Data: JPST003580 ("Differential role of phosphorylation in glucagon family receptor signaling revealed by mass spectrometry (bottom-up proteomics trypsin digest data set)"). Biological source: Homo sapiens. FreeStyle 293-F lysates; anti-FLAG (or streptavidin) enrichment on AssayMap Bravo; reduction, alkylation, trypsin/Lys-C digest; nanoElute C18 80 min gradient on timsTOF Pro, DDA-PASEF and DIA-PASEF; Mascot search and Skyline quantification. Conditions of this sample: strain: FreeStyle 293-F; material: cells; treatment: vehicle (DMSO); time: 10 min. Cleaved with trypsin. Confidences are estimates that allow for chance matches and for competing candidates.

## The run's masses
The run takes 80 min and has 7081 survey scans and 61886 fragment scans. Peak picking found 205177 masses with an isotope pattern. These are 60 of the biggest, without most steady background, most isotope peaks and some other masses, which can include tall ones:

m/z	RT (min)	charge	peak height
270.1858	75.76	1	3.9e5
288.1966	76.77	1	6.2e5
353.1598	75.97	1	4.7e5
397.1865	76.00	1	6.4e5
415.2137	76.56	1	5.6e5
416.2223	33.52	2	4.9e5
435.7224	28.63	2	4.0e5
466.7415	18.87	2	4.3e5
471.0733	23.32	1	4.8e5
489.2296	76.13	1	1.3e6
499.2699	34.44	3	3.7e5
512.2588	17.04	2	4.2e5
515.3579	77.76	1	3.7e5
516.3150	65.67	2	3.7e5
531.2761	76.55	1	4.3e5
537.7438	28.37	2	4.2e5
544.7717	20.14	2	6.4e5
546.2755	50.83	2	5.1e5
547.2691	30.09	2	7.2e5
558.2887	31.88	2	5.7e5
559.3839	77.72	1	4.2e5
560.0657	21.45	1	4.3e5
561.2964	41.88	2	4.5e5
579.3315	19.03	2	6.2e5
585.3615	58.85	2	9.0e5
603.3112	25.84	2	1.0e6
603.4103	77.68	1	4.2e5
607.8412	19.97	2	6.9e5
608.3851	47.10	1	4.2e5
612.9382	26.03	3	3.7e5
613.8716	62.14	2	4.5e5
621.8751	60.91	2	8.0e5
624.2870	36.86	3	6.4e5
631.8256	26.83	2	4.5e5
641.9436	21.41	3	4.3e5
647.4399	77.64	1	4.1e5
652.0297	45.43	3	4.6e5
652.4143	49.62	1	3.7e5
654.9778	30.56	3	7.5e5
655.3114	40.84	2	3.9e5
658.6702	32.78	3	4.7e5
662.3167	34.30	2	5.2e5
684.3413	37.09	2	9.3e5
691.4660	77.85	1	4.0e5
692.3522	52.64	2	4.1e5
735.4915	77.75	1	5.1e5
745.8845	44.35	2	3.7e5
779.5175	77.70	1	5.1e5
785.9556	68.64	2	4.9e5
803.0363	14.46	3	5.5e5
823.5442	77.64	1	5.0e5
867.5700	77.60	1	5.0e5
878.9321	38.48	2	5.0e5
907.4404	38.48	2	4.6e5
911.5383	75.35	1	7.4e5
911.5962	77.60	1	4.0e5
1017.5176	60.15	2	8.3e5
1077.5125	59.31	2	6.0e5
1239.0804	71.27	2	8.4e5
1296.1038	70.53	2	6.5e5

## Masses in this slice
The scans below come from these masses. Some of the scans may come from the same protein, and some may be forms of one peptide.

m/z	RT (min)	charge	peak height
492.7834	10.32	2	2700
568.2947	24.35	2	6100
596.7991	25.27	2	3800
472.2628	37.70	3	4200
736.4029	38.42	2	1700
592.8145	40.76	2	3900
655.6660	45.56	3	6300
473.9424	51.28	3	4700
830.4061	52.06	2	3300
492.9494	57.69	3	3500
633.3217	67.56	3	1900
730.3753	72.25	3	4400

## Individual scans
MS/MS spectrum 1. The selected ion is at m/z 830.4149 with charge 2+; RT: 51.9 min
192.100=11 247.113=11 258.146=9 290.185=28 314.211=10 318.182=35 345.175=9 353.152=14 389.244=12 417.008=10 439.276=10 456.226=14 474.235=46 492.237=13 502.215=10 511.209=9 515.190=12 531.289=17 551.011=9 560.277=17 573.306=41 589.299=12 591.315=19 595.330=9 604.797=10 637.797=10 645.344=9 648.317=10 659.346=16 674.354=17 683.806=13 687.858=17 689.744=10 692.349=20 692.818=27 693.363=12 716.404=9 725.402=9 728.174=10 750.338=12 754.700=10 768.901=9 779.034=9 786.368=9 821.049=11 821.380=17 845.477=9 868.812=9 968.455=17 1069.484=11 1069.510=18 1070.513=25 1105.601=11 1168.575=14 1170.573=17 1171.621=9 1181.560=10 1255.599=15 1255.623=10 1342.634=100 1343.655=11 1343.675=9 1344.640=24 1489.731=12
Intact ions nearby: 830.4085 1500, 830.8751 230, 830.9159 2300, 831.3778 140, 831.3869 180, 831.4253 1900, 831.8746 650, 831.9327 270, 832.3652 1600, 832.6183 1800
Suggested sequence: [Carbamidomethyl]-LFSSVTFETVEESK
Probability: 0.85
Identified fragments:
192.100=11[n/a] 247.113=11[n/a] 258.146=9[n/a] 290.185=28[a2] 314.211=10[n/a] 318.182=35[b2] 345.175=9[y3-H2O] 353.152=14[n/a] 389.244=12[n/a] 417.008=10[n/a] 439.276=10[n/a] 456.226=14[n/a] 474.235=46[b4-H2O] 492.237=13[b4] 502.215=10[n/a] 511.209=9[n/a] 515.190=12[n/a] 531.289=17[n/a] 551.011=9[n/a] 560.277=17[n/a] 573.306=41[b5-H2O] 589.299=12[n/a] 591.315=19[b5] 595.330=9[n/a] 604.797=10[n/a] 637.797=10[n/a] 645.344=9[n/a] 648.317=10[n/a] 659.346=16[n/a] 674.354=17[b6-H2O] 683.806=13[n/a] 687.858=17[n/a] 689.744=10[n/a] 692.349=20[b6] 692.818=27[n/a] 693.363=12[n/a] 716.404=9[n/a] 725.402=9[n/a] 728.174=10[n/a] 750.338=12[n/a] 754.700=10[n/a] 768.901=9[n/a] 779.034=9[n/a] 786.368=9[n/a] 821.049=11[n/a] 821.380=17[y7] 845.477=9[n/a] 868.812=9[n/a] 968.455=17[b8] 1069.484=11[y9] 1069.510=18[b9] 1070.513=25[n/a] 1105.601=11[n/a] 1168.575=14[b10] 1170.573=17[n/a] 1171.621=9[n/a] 1181.560=10[n/a] 1255.599=15[y11] 1255.623=10[n/a] 1342.634=100[y12] 1343.655=11[n/a] 1343.675=9[n/a] 1344.640=24[n/a] 1489.731=12[y13]

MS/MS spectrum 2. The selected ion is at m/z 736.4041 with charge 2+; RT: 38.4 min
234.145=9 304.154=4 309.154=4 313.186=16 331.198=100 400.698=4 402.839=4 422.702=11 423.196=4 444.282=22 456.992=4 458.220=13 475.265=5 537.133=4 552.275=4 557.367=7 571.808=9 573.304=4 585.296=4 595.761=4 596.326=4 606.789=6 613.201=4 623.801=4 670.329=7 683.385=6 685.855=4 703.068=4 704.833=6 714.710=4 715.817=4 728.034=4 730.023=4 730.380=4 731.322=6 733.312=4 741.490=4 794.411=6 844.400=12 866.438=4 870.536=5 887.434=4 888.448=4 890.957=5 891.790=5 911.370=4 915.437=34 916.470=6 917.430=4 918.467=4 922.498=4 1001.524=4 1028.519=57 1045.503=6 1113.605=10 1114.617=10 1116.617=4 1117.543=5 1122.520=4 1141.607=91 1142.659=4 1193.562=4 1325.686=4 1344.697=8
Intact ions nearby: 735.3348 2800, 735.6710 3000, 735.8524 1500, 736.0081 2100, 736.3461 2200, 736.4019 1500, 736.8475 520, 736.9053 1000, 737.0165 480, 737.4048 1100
Suggested sequence: [Carbamidomethyl]-RVC[Carbamidomethyl]EEIAIIPSK
Probability: 0.50
Next best: RVC[Carbamidomethyl]E[Carbamidomethyl]EIAIIPSK (0.10)
The site of the modification is ambiguous.
Identified fragments, taking the likeliest candidate:
234.145=9[y2] 304.154=4[n/a] 309.154=4[n/a] 313.186=16[y3-H2O] 331.198=100[y3] 400.698=4[n/a] 402.839=4[n/a] 422.702=11[b6++] 423.196=4[n/a] 444.282=22[y4] 456.992=4[n/a] 458.220=13[b7++] 475.265=5[n/a] 537.133=4[n/a] 552.275=4[n/a] 557.367=7[y5] 571.808=9[n/a] 573.304=4[n/a] 585.296=4[n/a] 595.761=4[n/a] 596.326=4[n/a] 606.789=6[n/a] 613.201=4[n/a] 623.801=4[n/a] 670.329=7[n/a] 683.385=6[n/a] 685.855=4[n/a] 703.068=4[n/a] 704.833=6[n/a] 714.710=4[n/a] 715.817=4[n/a] 728.034=4[n/a] 730.023=4[n/a] 730.380=4[n/a] 731.322=6[b5] 733.312=4[n/a] 741.490=4[y7] 794.411=6[n/a] 844.400=12[b6] 866.438=4[n/a] 870.536=5[y8] 887.434=4[n/a] 888.448=4[n/a] 890.957=5[n/a] 891.790=5[n/a] 911.370=4[n/a] 915.437=34[b7] 916.470=6[n/a] 917.430=4[n/a] 918.467=4[n/a] 922.498=4[n/a] 1001.524=4[n/a] 1028.519=57[b8] 1045.503=6[n/a] 1113.605=10[a9] 1114.617=10[a9 M+1] 1116.617=4[n/a] 1117.543=5[n/a] 1122.520=4[n/a] 1141.607=91[b9] 1142.659=4[n/a] 1193.562=4[n/a] 1325.686=4[b11] 1344.697=8[n/a]

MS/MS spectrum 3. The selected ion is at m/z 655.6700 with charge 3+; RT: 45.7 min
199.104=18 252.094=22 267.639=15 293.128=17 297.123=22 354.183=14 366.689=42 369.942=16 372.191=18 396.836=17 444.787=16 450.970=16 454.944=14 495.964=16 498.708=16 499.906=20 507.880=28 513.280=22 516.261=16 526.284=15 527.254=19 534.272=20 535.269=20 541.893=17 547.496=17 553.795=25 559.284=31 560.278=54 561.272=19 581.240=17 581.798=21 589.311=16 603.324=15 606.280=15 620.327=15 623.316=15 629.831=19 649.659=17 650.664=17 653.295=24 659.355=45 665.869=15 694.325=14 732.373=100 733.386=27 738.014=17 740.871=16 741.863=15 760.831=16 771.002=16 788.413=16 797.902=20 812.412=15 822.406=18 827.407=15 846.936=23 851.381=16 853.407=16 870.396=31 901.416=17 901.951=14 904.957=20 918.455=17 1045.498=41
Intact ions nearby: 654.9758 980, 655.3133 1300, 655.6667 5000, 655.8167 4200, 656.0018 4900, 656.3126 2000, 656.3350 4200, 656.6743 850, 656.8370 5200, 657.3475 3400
Suggested sequence: [Carbamidomethyl]-TNVLGHLQQGGAPTPFDR
Probability: 0.35
Identified fragments:
199.104=18[n/a] 252.094=22[n/a] 267.639=15[y4++] 293.128=17[n/a] 297.123=22[n/a] 354.183=14[b3-H2O] 366.689=42[y6++] 369.942=16[n/a] 372.191=18[b3] 396.836=17[n/a] 444.787=16[n/a] 450.970=16[n/a] 454.944=14[n/a] 495.964=16[n/a] 498.708=16[n/a] 499.906=20[n/a] 507.880=28[n/a] 513.280=22[n/a] 516.261=16[y4-H2O] 526.284=15[n/a] 527.254=19[n/a] 534.272=20[y4] 535.269=20[n/a] 541.893=17[n/a] 547.496=17[n/a] 553.795=25[n/a] 559.284=31[n/a] 560.278=54[n/a] 561.272=19[n/a] 581.240=17[n/a] 581.798=21[b11++] 589.311=16[n/a] 603.324=15[n/a] 606.280=15[n/a] 620.327=15[n/a] 623.316=15[n/a] 629.831=19[n/a] 649.659=17[p-H2O+++] 650.664=17[n/a] 653.295=24[n/a] 659.355=45[n/a] 665.869=15[n/a] 694.325=14[n/a] 732.373=100[y6] 733.386=27[n/a] 738.014=17[n/a] 740.871=16[y14++] 741.863=15[n/a] 760.831=16[n/a] 771.002=16[n/a] 788.413=16[y15-H2O++] 797.902=20[n/a] 812.412=15[n/a] 822.406=18[n/a] 827.407=15[n/a] 846.936=23[y16++] 851.381=16[n/a] 853.407=16[n/a] 870.396=31[n/a] 901.416=17[n/a] 901.951=14[n/a] 904.957=20[n/a] 918.455=17[n/a] 1045.498=41[y10]

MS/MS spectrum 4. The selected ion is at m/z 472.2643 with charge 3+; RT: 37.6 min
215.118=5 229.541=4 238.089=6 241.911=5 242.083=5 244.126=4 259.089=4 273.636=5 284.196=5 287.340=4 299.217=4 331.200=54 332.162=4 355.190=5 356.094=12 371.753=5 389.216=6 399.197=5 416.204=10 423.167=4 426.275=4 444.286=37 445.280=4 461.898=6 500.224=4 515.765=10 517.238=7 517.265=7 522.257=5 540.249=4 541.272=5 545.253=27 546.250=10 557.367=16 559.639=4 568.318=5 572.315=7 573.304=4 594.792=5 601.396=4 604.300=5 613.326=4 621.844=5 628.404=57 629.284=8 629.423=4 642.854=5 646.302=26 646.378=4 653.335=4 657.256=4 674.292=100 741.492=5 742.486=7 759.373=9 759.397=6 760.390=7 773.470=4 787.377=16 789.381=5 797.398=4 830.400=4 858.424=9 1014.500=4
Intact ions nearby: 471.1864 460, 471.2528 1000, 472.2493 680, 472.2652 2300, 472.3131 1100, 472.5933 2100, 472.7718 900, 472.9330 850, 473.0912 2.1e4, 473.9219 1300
Suggested sequence: RVC[Carbamidomethyl]EEIAIIPSK
Probability: 0.99
Identified fragments:
215.118=5[n/a] 229.541=4[n/a] 238.089=6[n/a] 241.911=5[n/a] 242.083=5[n/a] 244.126=4[n/a] 259.089=4[n/a] 273.636=5[n/a] 284.196=5[n/a] 287.340=4[n/a] 299.217=4[n/a] 331.200=54[y3] 332.162=4[n/a] 355.190=5[n/a] 356.094=12[n/a] 371.753=5[n/a] 389.216=6[n/a] 399.197=5[n/a] 416.204=10[b3] 423.167=4[n/a] 426.275=4[y4-H2O] 444.286=37[y4] 445.280=4[n/a] 461.898=6[n/a] 500.224=4[n/a] 515.765=10[n/a] 517.238=7[n/a] 517.265=7[n/a] 522.257=5[n/a] 540.249=4[n/a] 541.272=5[n/a] 545.253=27[b4] 546.250=10[n/a] 557.367=16[y5] 559.639=4[n/a] 568.318=5[n/a] 572.315=7[n/a] 573.304=4[n/a] 594.792=5[n/a] 601.396=4[n/a] 604.300=5[n/a] 613.326=4[n/a] 621.844=5[n/a] 628.404=57[y6] 629.284=8[n/a] 629.423=4[n/a] 642.854=5[n/a] 646.302=26[a5] 646.378=4[n/a] 653.335=4[n/a] 657.256=4[b5-NH3] 674.292=100[b5] 741.492=5[y7] 742.486=7[n/a] 759.373=9[n/a] 759.397=6[n/a] 760.390=7[n/a] 773.470=4[n/a] 787.377=16[b6] 789.381=5[n/a] 797.398=4[n/a] 830.400=4[n/a] 858.424=9[b7] 1014.500=4[n/a]

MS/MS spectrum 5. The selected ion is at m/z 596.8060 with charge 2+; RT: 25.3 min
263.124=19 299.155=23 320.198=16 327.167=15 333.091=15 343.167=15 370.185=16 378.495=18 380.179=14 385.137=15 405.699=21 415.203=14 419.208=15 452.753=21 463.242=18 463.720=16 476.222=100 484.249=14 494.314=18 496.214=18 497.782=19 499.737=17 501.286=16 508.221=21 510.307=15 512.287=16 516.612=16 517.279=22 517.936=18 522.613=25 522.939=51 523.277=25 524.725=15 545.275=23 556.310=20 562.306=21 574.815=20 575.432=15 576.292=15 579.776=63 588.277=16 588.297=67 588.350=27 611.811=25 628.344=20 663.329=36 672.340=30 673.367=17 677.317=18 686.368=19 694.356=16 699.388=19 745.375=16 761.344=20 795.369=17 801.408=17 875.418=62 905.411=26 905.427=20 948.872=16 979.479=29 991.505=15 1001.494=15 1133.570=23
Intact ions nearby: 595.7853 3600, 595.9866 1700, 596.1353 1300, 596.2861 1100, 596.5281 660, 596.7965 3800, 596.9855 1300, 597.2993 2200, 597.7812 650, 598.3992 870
Suggested sequence: [Carbamidomethyl]-RFDEATQLR
Probability: 0.65
Identified fragments:
263.124=19[n/a] 299.155=23[n/a] 320.198=16[n/a] 327.167=15[n/a] 333.091=15[n/a] 343.167=15[n/a] 370.185=16[n/a] 378.495=18[n/a] 380.179=14[b6-H2O++] 385.137=15[n/a] 405.699=21[n/a] 415.203=14[n/a] 419.208=15[n/a] 452.753=21[n/a] 463.242=18[n/a] 463.720=16[n/a] 476.222=100[b3] 484.249=14[n/a] 494.314=18[n/a] 496.214=18[n/a] 497.782=19[n/a] 499.737=17[n/a] 501.286=16[n/a] 508.221=21[n/a] 510.307=15[n/a] 512.287=16[n/a] 516.612=16[n/a] 517.279=22[n/a] 517.936=18[n/a] 522.613=25[n/a] 522.939=51[n/a] 523.277=25[n/a] 524.725=15[n/a] 545.275=23[n/a] 556.310=20[n/a] 562.306=21[n/a] 574.815=20[n/a] 575.432=15[n/a] 576.292=15[n/a] 579.776=63[n/a] 588.277=16[n/a] 588.297=67[p-NH3++] 588.350=27[y5] 611.811=25[n/a] 628.344=20[n/a] 663.329=36[n/a] 672.340=30[n/a] 673.367=17[n/a] 677.317=18[n/a] 686.368=19[n/a] 694.356=16[n/a] 699.388=19[y6-H2O] 745.375=16[n/a] 761.344=20[n/a] 795.369=17[n/a] 801.408=17[n/a] 875.418=62[n/a] 905.411=26[b7] 905.427=20[n/a] 948.872=16[n/a] 979.479=29[y8] 991.505=15[n/a] 1001.494=15[n/a] 1133.570=23[n/a]

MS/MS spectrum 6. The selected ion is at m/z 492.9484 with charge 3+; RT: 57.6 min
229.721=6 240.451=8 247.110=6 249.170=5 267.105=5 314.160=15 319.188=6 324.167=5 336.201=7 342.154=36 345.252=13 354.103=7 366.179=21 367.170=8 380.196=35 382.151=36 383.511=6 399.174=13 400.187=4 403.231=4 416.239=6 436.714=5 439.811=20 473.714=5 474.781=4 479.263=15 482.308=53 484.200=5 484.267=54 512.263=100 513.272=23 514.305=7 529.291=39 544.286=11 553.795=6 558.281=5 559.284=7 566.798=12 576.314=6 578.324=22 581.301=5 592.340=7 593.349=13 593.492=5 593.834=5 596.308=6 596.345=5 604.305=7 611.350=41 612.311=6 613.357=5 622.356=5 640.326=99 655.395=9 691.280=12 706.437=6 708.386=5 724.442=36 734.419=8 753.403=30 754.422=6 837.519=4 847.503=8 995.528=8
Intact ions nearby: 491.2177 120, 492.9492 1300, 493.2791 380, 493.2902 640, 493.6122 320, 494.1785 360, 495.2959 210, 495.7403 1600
Suggested sequence: H[Carbamidomethyl]FGLQILEHVVK
Probability: 0.40
Next best: [Carbamidomethyl]-HFGLQILEHVVK (0.30)
The site of the modification is ambiguous.
Identified fragments, taking the likeliest candidate:
229.721=6[n/a] 240.451=8[n/a] 247.110=6[n/a] 249.170=5[n/a] 267.105=5[n/a] 314.160=15[a2] 319.188=6[n/a] 324.167=5[n/a] 336.201=7[int(HVV)] 342.154=36[b2] 345.252=13[y3] 354.103=7[n/a] 366.179=21[int(EHV)] 367.170=8[n/a] 380.196=35[n/a] 382.151=36[n/a] 383.511=6[n/a] 399.174=13[b3] 400.187=4[n/a] 403.231=4[n/a] 416.239=6[n/a] 436.714=5[n/a] 439.811=20[n/a] 473.714=5[n/a] 474.781=4[y8-NH3++] 479.263=15[int(LEHV)] 482.308=53[y4] 484.200=5[n/a] 484.267=54[a4] 512.263=100[b4] 513.272=23[n/a] 514.305=7[n/a] 529.291=39[n/a] 544.286=11[n/a] 553.795=6[n/a] 558.281=5[b9-NH3++] 559.284=7[n/a] 566.798=12[b9++] 576.314=6[n/a] 578.324=22[n/a] 581.301=5[n/a] 592.340=7[n/a] 593.349=13[y5-H2O] 593.492=5[n/a] 593.834=5[n/a] 596.308=6[n/a] 596.345=5[n/a] 604.305=7[n/a] 611.350=41[y5] 612.311=6[n/a] 613.357=5[n/a] 622.356=5[n/a] 640.326=99[b5] 655.395=9[n/a] 691.280=12[n/a] 706.437=6[n/a] 708.386=5[n/a] 724.442=36[y6] 734.419=8[n/a] 753.403=30[b6] 754.422=6[n/a] 837.519=4[y7] 847.503=8[n/a] 995.528=8[b8]

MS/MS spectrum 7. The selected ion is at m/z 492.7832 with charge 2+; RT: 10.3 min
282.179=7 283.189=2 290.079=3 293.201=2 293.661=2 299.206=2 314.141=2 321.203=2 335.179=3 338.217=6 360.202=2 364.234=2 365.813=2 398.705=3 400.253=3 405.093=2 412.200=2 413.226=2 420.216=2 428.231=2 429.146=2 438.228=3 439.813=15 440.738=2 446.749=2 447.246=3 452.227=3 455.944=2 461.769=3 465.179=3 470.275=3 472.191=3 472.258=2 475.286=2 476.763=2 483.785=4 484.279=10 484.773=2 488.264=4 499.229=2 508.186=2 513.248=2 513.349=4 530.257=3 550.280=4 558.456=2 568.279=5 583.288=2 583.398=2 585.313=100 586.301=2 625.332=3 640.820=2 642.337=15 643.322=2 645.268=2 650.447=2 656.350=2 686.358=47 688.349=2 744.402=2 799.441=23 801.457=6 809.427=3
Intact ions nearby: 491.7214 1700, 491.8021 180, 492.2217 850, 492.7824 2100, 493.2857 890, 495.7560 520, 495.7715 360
Suggested sequence: [Carbamidomethyl]-KLTPQGQR
Probability: 0.85
Next best: K[Carbamidomethyl]LTPQGQR (0.05)
The site of the modification is ambiguous.
Identified fragments, taking the likeliest candidate:
282.179=7[b2-NH3] 283.189=2[n/a] 290.079=3[n/a] 293.201=2[n/a] 293.661=2[n/a] 299.206=2[b2] 314.141=2[n/a] 321.203=2[n/a] 335.179=3[n/a] 338.217=6[n/a] 360.202=2[y3] 364.234=2[n/a] 365.813=2[n/a] 398.705=3[n/a] 400.253=3[b3] 405.093=2[n/a] 412.200=2[n/a] 413.226=2[n/a] 420.216=2[n/a] 428.231=2[n/a] 429.146=2[n/a] 438.228=3[n/a] 439.813=15[n/a] 440.738=2[n/a] 446.749=2[n/a] 447.246=3[n/a] 452.227=3[n/a] 455.944=2[n/a] 461.769=3[n/a] 465.179=3[n/a] 470.275=3[n/a] 472.191=3[n/a] 472.258=2[n/a] 475.286=2[n/a] 476.763=2[n/a] 483.785=4[p-H2O++] 484.279=10[p-NH3++] 484.773=2[n/a] 488.264=4[y4] 499.229=2[n/a] 508.186=2[n/a] 513.248=2[n/a] 513.349=4[n/a] 530.257=3[n/a] 550.280=4[n/a] 558.456=2[n/a] 568.279=5[y5-NH3] 583.288=2[n/a] 583.398=2[n/a] 585.313=100[y5] 586.301=2[n/a] 625.332=3[n/a] 640.820=2[n/a] 642.337=15[n/a] 643.322=2[n/a] 645.268=2[n/a] 650.447=2[n/a] 656.350=2[n/a] 686.358=47[y6] 688.349=2[n/a] 744.402=2[n/a] 799.441=23[y7] 801.457=6[n/a] 809.427=3[n/a]

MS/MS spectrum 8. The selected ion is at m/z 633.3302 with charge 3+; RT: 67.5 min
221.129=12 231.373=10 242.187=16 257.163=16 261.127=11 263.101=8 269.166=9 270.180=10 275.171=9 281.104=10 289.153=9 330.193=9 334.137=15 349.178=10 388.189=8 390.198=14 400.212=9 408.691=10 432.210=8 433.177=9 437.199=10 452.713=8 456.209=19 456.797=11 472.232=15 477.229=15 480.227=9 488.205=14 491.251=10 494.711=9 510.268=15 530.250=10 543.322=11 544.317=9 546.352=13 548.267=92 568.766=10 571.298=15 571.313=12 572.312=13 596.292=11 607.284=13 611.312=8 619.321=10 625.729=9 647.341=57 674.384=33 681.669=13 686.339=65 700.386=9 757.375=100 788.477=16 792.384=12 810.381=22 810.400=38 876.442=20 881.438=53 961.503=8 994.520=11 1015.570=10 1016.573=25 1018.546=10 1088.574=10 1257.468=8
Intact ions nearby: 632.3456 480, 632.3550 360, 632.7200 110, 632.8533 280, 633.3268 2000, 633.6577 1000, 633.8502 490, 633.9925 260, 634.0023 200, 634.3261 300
Suggested sequence: [Carbamidomethyl]-VLSDVDAFIAYVGTDQK
Probability: 0.40
Identified fragments:
221.129=12[n/a] 231.373=10[n/a] 242.187=16[a2] 257.163=16[y2-H2O] 261.127=11[n/a] 263.101=8[n/a] 269.166=9[n/a] 270.180=10[b2] 275.171=9[y2] 281.104=10[n/a] 289.153=9[n/a] 330.193=9[n/a] 334.137=15[int(DAF)] 349.178=10[n/a] 388.189=8[n/a] 390.198=14[y3] 400.212=9[n/a] 408.691=10[n/a] 432.210=8[y8-H2O++] 433.177=9[n/a] 437.199=10[n/a] 452.713=8[n/a] 456.209=19[n/a] 456.797=11[n/a] 472.232=15[b4] 477.229=15[n/a] 480.227=9[n/a] 488.205=14[n/a] 491.251=10[y4] 494.711=9[n/a] 510.268=15[n/a] 530.250=10[y5-H2O] 543.322=11[n/a] 544.317=9[n/a] 546.352=13[n/a] 548.267=92[y5] 568.766=10[n/a] 571.298=15[y10++] 571.313=12[b5] 572.312=13[n/a] 596.292=11[n/a] 607.284=13[n/a] 611.312=8[n/a] 619.321=10[n/a] 625.729=9[n/a] 647.341=57[y6] 674.384=33[n/a] 681.669=13[n/a] 686.339=65[b6] 700.386=9[n/a] 757.375=100[b7] 788.477=16[n/a] 792.384=12[y7-H2O] 810.381=22[n/a] 810.400=38[y7] 876.442=20[n/a] 881.438=53[y8] 961.503=8[n/a] 994.520=11[y9] 1015.570=10[n/a] 1016.573=25[n/a] 1018.546=10[n/a] 1088.574=10[b10] 1257.468=8[n/a]

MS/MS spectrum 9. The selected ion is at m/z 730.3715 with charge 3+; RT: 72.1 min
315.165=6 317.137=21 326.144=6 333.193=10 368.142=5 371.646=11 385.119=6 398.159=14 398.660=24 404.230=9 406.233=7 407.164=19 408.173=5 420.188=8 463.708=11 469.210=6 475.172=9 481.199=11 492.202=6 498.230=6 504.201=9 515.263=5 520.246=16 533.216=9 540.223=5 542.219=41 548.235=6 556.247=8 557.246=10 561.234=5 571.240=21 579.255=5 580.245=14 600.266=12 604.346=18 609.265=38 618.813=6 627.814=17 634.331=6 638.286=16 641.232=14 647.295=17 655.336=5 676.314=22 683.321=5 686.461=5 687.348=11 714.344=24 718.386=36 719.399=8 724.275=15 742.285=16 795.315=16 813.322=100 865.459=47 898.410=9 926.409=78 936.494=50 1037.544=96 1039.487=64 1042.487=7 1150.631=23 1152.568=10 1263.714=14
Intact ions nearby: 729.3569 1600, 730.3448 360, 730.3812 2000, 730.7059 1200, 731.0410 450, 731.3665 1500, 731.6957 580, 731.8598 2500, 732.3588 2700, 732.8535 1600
Suggested sequence: HEDVC[Carbamidomethyl]TALLITAFNSLAWK
Probability: 0.99
Identified fragments:
315.165=6[int(NSL)] 317.137=21[n/a] 326.144=6[n/a] 333.193=10[y2] 368.142=5[n/a] 371.646=11[b6++] 385.119=6[n/a] 398.159=14[b7-H2O++] 398.660=24[n/a] 404.230=9[y3] 406.233=7[n/a] 407.164=19[b7++] 408.173=5[n/a] 420.188=8[int(AFNS)] 463.708=11[b8++] 469.210=6[n/a] 475.172=9[n/a] 481.199=11[b4] 492.202=6[n/a] 498.230=6[n/a] 504.201=9[n/a] 515.263=5[n/a] 520.246=16[b9++] 533.216=9[n/a] 540.223=5[n/a] 542.219=41[n/a] 548.235=6[n/a] 556.247=8[n/a] 557.246=10[n/a] 561.234=5[n/a] 571.240=21[n/a] 579.255=5[n/a] 580.245=14[n/a] 600.266=12[n/a] 604.346=18[y5] 609.265=38[n/a] 618.813=6[n/a] 627.814=17[n/a] 634.331=6[n/a] 638.286=16[n/a] 641.232=14[b5] 647.295=17[n/a] 655.336=5[n/a] 676.314=22[n/a] 683.321=5[n/a] 686.461=5[n/a] 687.348=11[n/a] 714.344=24[n/a] 718.386=36[y6] 719.399=8[n/a] 724.275=15[b6-H2O] 742.285=16[b6] 795.315=16[b7-H2O] 813.322=100[b7] 865.459=47[y7] 898.410=9[a8] 926.409=78[b8] 936.494=50[y8] 1037.544=96[y9] 1039.487=64[b9] 1042.487=7[n/a] 1150.631=23[y10] 1152.568=10[b10] 1263.714=14[y11]

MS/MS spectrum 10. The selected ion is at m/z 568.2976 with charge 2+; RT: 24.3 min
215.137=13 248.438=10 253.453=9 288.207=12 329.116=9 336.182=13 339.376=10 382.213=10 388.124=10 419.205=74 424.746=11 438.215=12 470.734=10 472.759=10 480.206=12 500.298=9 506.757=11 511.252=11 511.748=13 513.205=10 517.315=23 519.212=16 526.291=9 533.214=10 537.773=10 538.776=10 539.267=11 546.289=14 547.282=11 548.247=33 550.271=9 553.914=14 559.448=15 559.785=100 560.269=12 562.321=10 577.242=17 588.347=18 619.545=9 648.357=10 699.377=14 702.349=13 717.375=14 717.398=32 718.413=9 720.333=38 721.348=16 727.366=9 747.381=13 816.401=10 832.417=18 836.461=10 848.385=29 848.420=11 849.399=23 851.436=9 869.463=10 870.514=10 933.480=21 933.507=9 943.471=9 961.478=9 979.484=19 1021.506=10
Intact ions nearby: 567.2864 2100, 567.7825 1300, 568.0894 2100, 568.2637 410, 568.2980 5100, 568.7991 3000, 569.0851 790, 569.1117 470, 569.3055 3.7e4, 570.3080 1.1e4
Suggested sequence: RFDEATQLR
Probability: 0.99
Identified fragments:
215.137=13[n/a] 248.438=10[n/a] 253.453=9[n/a] 288.207=12[y2] 329.116=9[n/a] 336.182=13[n/a] 339.376=10[n/a] 382.213=10[n/a] 388.124=10[n/a] 419.205=74[b3] 424.746=11[n/a] 438.215=12[n/a] 470.734=10[n/a] 472.759=10[n/a] 480.206=12[n/a] 500.298=9[n/a] 506.757=11[n/a] 511.252=11[n/a] 511.748=13[n/a] 513.205=10[n/a] 517.315=23[y4] 519.212=16[n/a] 526.291=9[n/a] 533.214=10[n/a] 537.773=10[n/a] 538.776=10[n/a] 539.267=11[n/a] 546.289=14[n/a] 547.282=11[n/a] 548.247=33[b4] 550.271=9[n/a] 553.914=14[n/a] 559.448=15[n/a] 559.785=100[p-NH3++] 560.269=12[n/a] 562.321=10[n/a] 577.242=17[n/a] 588.347=18[y5] 619.545=9[n/a] 648.357=10[n/a] 699.377=14[y6-H2O] 702.349=13[n/a] 717.375=14[n/a] 717.398=32[y6] 718.413=9[n/a] 720.333=38[b6] 721.348=16[n/a] 727.366=9[n/a] 747.381=13[n/a] 816.401=10[n/a] 832.417=18[y7] 836.461=10[n/a] 848.385=29[b7] 848.420=11[n/a] 849.399=23[n/a] 851.436=9[n/a] 869.463=10[n/a] 870.514=10[n/a] 933.480=21[a8] 933.507=9[n/a] 943.471=9[b8-H2O] 961.478=9[b8] 979.484=19[y8] 1021.506=10[n/a]

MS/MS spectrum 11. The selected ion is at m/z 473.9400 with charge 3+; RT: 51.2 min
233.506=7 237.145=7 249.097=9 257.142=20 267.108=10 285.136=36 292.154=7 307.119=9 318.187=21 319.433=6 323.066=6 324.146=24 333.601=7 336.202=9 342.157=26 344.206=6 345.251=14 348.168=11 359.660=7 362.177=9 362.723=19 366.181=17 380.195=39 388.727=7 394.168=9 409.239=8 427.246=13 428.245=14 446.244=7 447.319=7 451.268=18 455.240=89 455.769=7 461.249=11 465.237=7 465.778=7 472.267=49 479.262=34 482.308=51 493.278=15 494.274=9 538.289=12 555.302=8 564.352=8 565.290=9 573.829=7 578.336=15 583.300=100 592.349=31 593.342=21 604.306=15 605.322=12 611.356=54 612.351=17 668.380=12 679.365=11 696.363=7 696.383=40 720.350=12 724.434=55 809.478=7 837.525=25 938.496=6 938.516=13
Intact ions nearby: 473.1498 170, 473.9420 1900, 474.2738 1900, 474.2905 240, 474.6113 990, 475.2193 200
Suggested sequence: HFGLQILEHVVK
Probability: 0.99
Identified fragments:
233.506=7[n/a] 237.145=7[n/a] 249.097=9[int(EH-H2O)] 257.142=20[a2] 267.108=10[int(EH)] 285.136=36[b2] 292.154=7[b5++] 307.119=9[n/a] 318.187=21[n/a] 319.433=6[n/a] 323.066=6[n/a] 324.146=24[b3-H2O] 333.601=7[n/a] 336.202=9[int(HVV)] 342.157=26[b3] 344.206=6[n/a] 345.251=14[y3] 348.168=11[int(EHV-H2O)] 359.660=7[n/a] 362.177=9[n/a] 362.723=19[y6++] 366.181=17[int(EHV)] 380.195=39[int(LEH)] 388.727=7[n/a] 394.168=9[n/a] 409.239=8[n/a] 427.246=13[a4] 428.245=14[n/a] 446.244=7[int(FGLQ)] 447.319=7[n/a] 451.268=18[n/a] 455.240=89[b4] 455.769=7[n/a] 461.249=11[b8-NH3++] 465.237=7[n/a] 465.778=7[n/a] 472.267=49[n/a] 479.262=34[int(LEHV)] 482.308=51[y4] 493.278=15[int(ILEH)] 494.274=9[n/a] 538.289=12[b9++] 555.302=8[a5] 564.352=8[n/a] 565.290=9[b5-H2O] 573.829=7[n/a] 578.336=15[n/a] 583.300=100[b5] 592.349=31[n/a] 593.342=21[y5-H2O] 604.306=15[n/a] 605.322=12[n/a] 611.356=54[y5] 612.351=17[n/a] 668.380=12[n/a] 679.365=11[b6-NH3] 696.363=7[n/a] 696.383=40[b6] 720.350=12[n/a] 724.434=55[y6] 809.478=7[b7] 837.525=25[y7] 938.496=6[n/a] 938.516=13[b8]

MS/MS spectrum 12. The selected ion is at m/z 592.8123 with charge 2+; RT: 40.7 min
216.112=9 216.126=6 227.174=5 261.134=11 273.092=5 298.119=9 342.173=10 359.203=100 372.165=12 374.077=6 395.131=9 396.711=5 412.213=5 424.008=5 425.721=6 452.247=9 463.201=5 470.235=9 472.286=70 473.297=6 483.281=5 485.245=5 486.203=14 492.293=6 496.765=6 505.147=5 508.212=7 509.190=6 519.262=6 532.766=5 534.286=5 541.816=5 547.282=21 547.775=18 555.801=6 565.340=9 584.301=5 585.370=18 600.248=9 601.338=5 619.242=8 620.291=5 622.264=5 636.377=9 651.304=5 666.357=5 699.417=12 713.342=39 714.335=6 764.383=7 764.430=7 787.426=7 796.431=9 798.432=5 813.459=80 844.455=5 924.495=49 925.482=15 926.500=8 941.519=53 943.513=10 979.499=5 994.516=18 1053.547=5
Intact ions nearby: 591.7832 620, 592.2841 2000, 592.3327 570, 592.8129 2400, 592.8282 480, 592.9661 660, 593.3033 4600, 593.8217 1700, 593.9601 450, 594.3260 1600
Suggested sequence: [Carbamidomethyl]-WQNNLLPSR
Probability: 0.90
Identified fragments:
216.112=9[a1] 216.126=6[n/a] 227.174=5[int(LL)] 261.134=11[n/a] 273.092=5[n/a] 298.119=9[n/a] 342.173=10[y3-NH3] 359.203=100[y3] 372.165=12[b2] 374.077=6[n/a] 395.131=9[n/a] 396.711=5[n/a] 412.213=5[n/a] 424.008=5[n/a] 425.721=6[n/a] 452.247=9[n/a] 463.201=5[n/a] 470.235=9[int(QNNL)] 472.286=70[y4] 473.297=6[n/a] 483.281=5[n/a] 485.245=5[n/a] 486.203=14[b3] 492.293=6[n/a] 496.765=6[n/a] 505.147=5[n/a] 508.212=7[n/a] 509.190=6[n/a] 519.262=6[n/a] 532.766=5[n/a] 534.286=5[n/a] 541.816=5[n/a] 547.282=21[n/a] 547.775=18[n/a] 555.801=6[n/a] 565.340=9[n/a] 584.301=5[p-NH3++] 585.370=18[y5] 600.248=9[b4] 601.338=5[n/a] 619.242=8[n/a] 620.291=5[n/a] 622.264=5[n/a] 636.377=9[n/a] 651.304=5[n/a] 666.357=5[n/a] 699.417=12[y6] 713.342=39[b5] 714.335=6[n/a] 764.383=7[n/a] 764.430=7[n/a] 787.426=7[n/a] 796.431=9[y7-NH3] 798.432=5[n/a] 813.459=80[y7] 844.455=5[n/a] 924.495=49[y8-NH3] 925.482=15[n/a] 926.500=8[n/a] 941.519=53[y8] 943.513=10[n/a] 979.499=5[n/a] 994.516=18[n/a] 1053.547=5[n/a]

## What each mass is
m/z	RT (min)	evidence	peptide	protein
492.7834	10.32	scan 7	[Carbamidomethyl]-KLTPQGQR (site uncertain)	RPS19
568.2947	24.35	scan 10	RFDEATQLR	PFKL
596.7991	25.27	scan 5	[Carbamidomethyl]-RFDEATQLR (uncertain)	PFKL, if the peptide is right
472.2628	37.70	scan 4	RVC[Carbamidomethyl]EEIAIIPSK	RPS17
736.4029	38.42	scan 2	[Carbamidomethyl]-RVC[Carbamidomethyl]EEIAIIPSK (uncertain)	RPS17, if the peptide is right
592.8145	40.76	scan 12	[Carbamidomethyl]-WQNNLLPSR	RPS15A
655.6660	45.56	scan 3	[Carbamidomethyl]-TNVLGHLQQGGAPTPFDR (only a guess)	PFKL, if the peptide is right
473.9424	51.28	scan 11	HFGLQILEHVVK	XPO5
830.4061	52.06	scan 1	[Carbamidomethyl]-LFSSVTFETVEESK	XPO5
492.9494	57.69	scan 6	H[Carbamidomethyl]FGLQILEHVVK (only a guess)	XPO5, if the peptide is right
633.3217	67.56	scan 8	[Carbamidomethyl]-VLSDVDAFIAYVGTDQK (only a guess)	XPO5, if the peptide is right
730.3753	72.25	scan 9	HEDVC[Carbamidomethyl]TALLITAFNSLAWK	XPO5

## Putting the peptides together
- Scans 1, 9 and 11: 3 peptides of Exportin-5 (XPO5, Q9HAV4). These scans cover residues 65-76, 577-590 and 1021-1039 of its 1204 residues. Scans 6 and 8 may belong here too.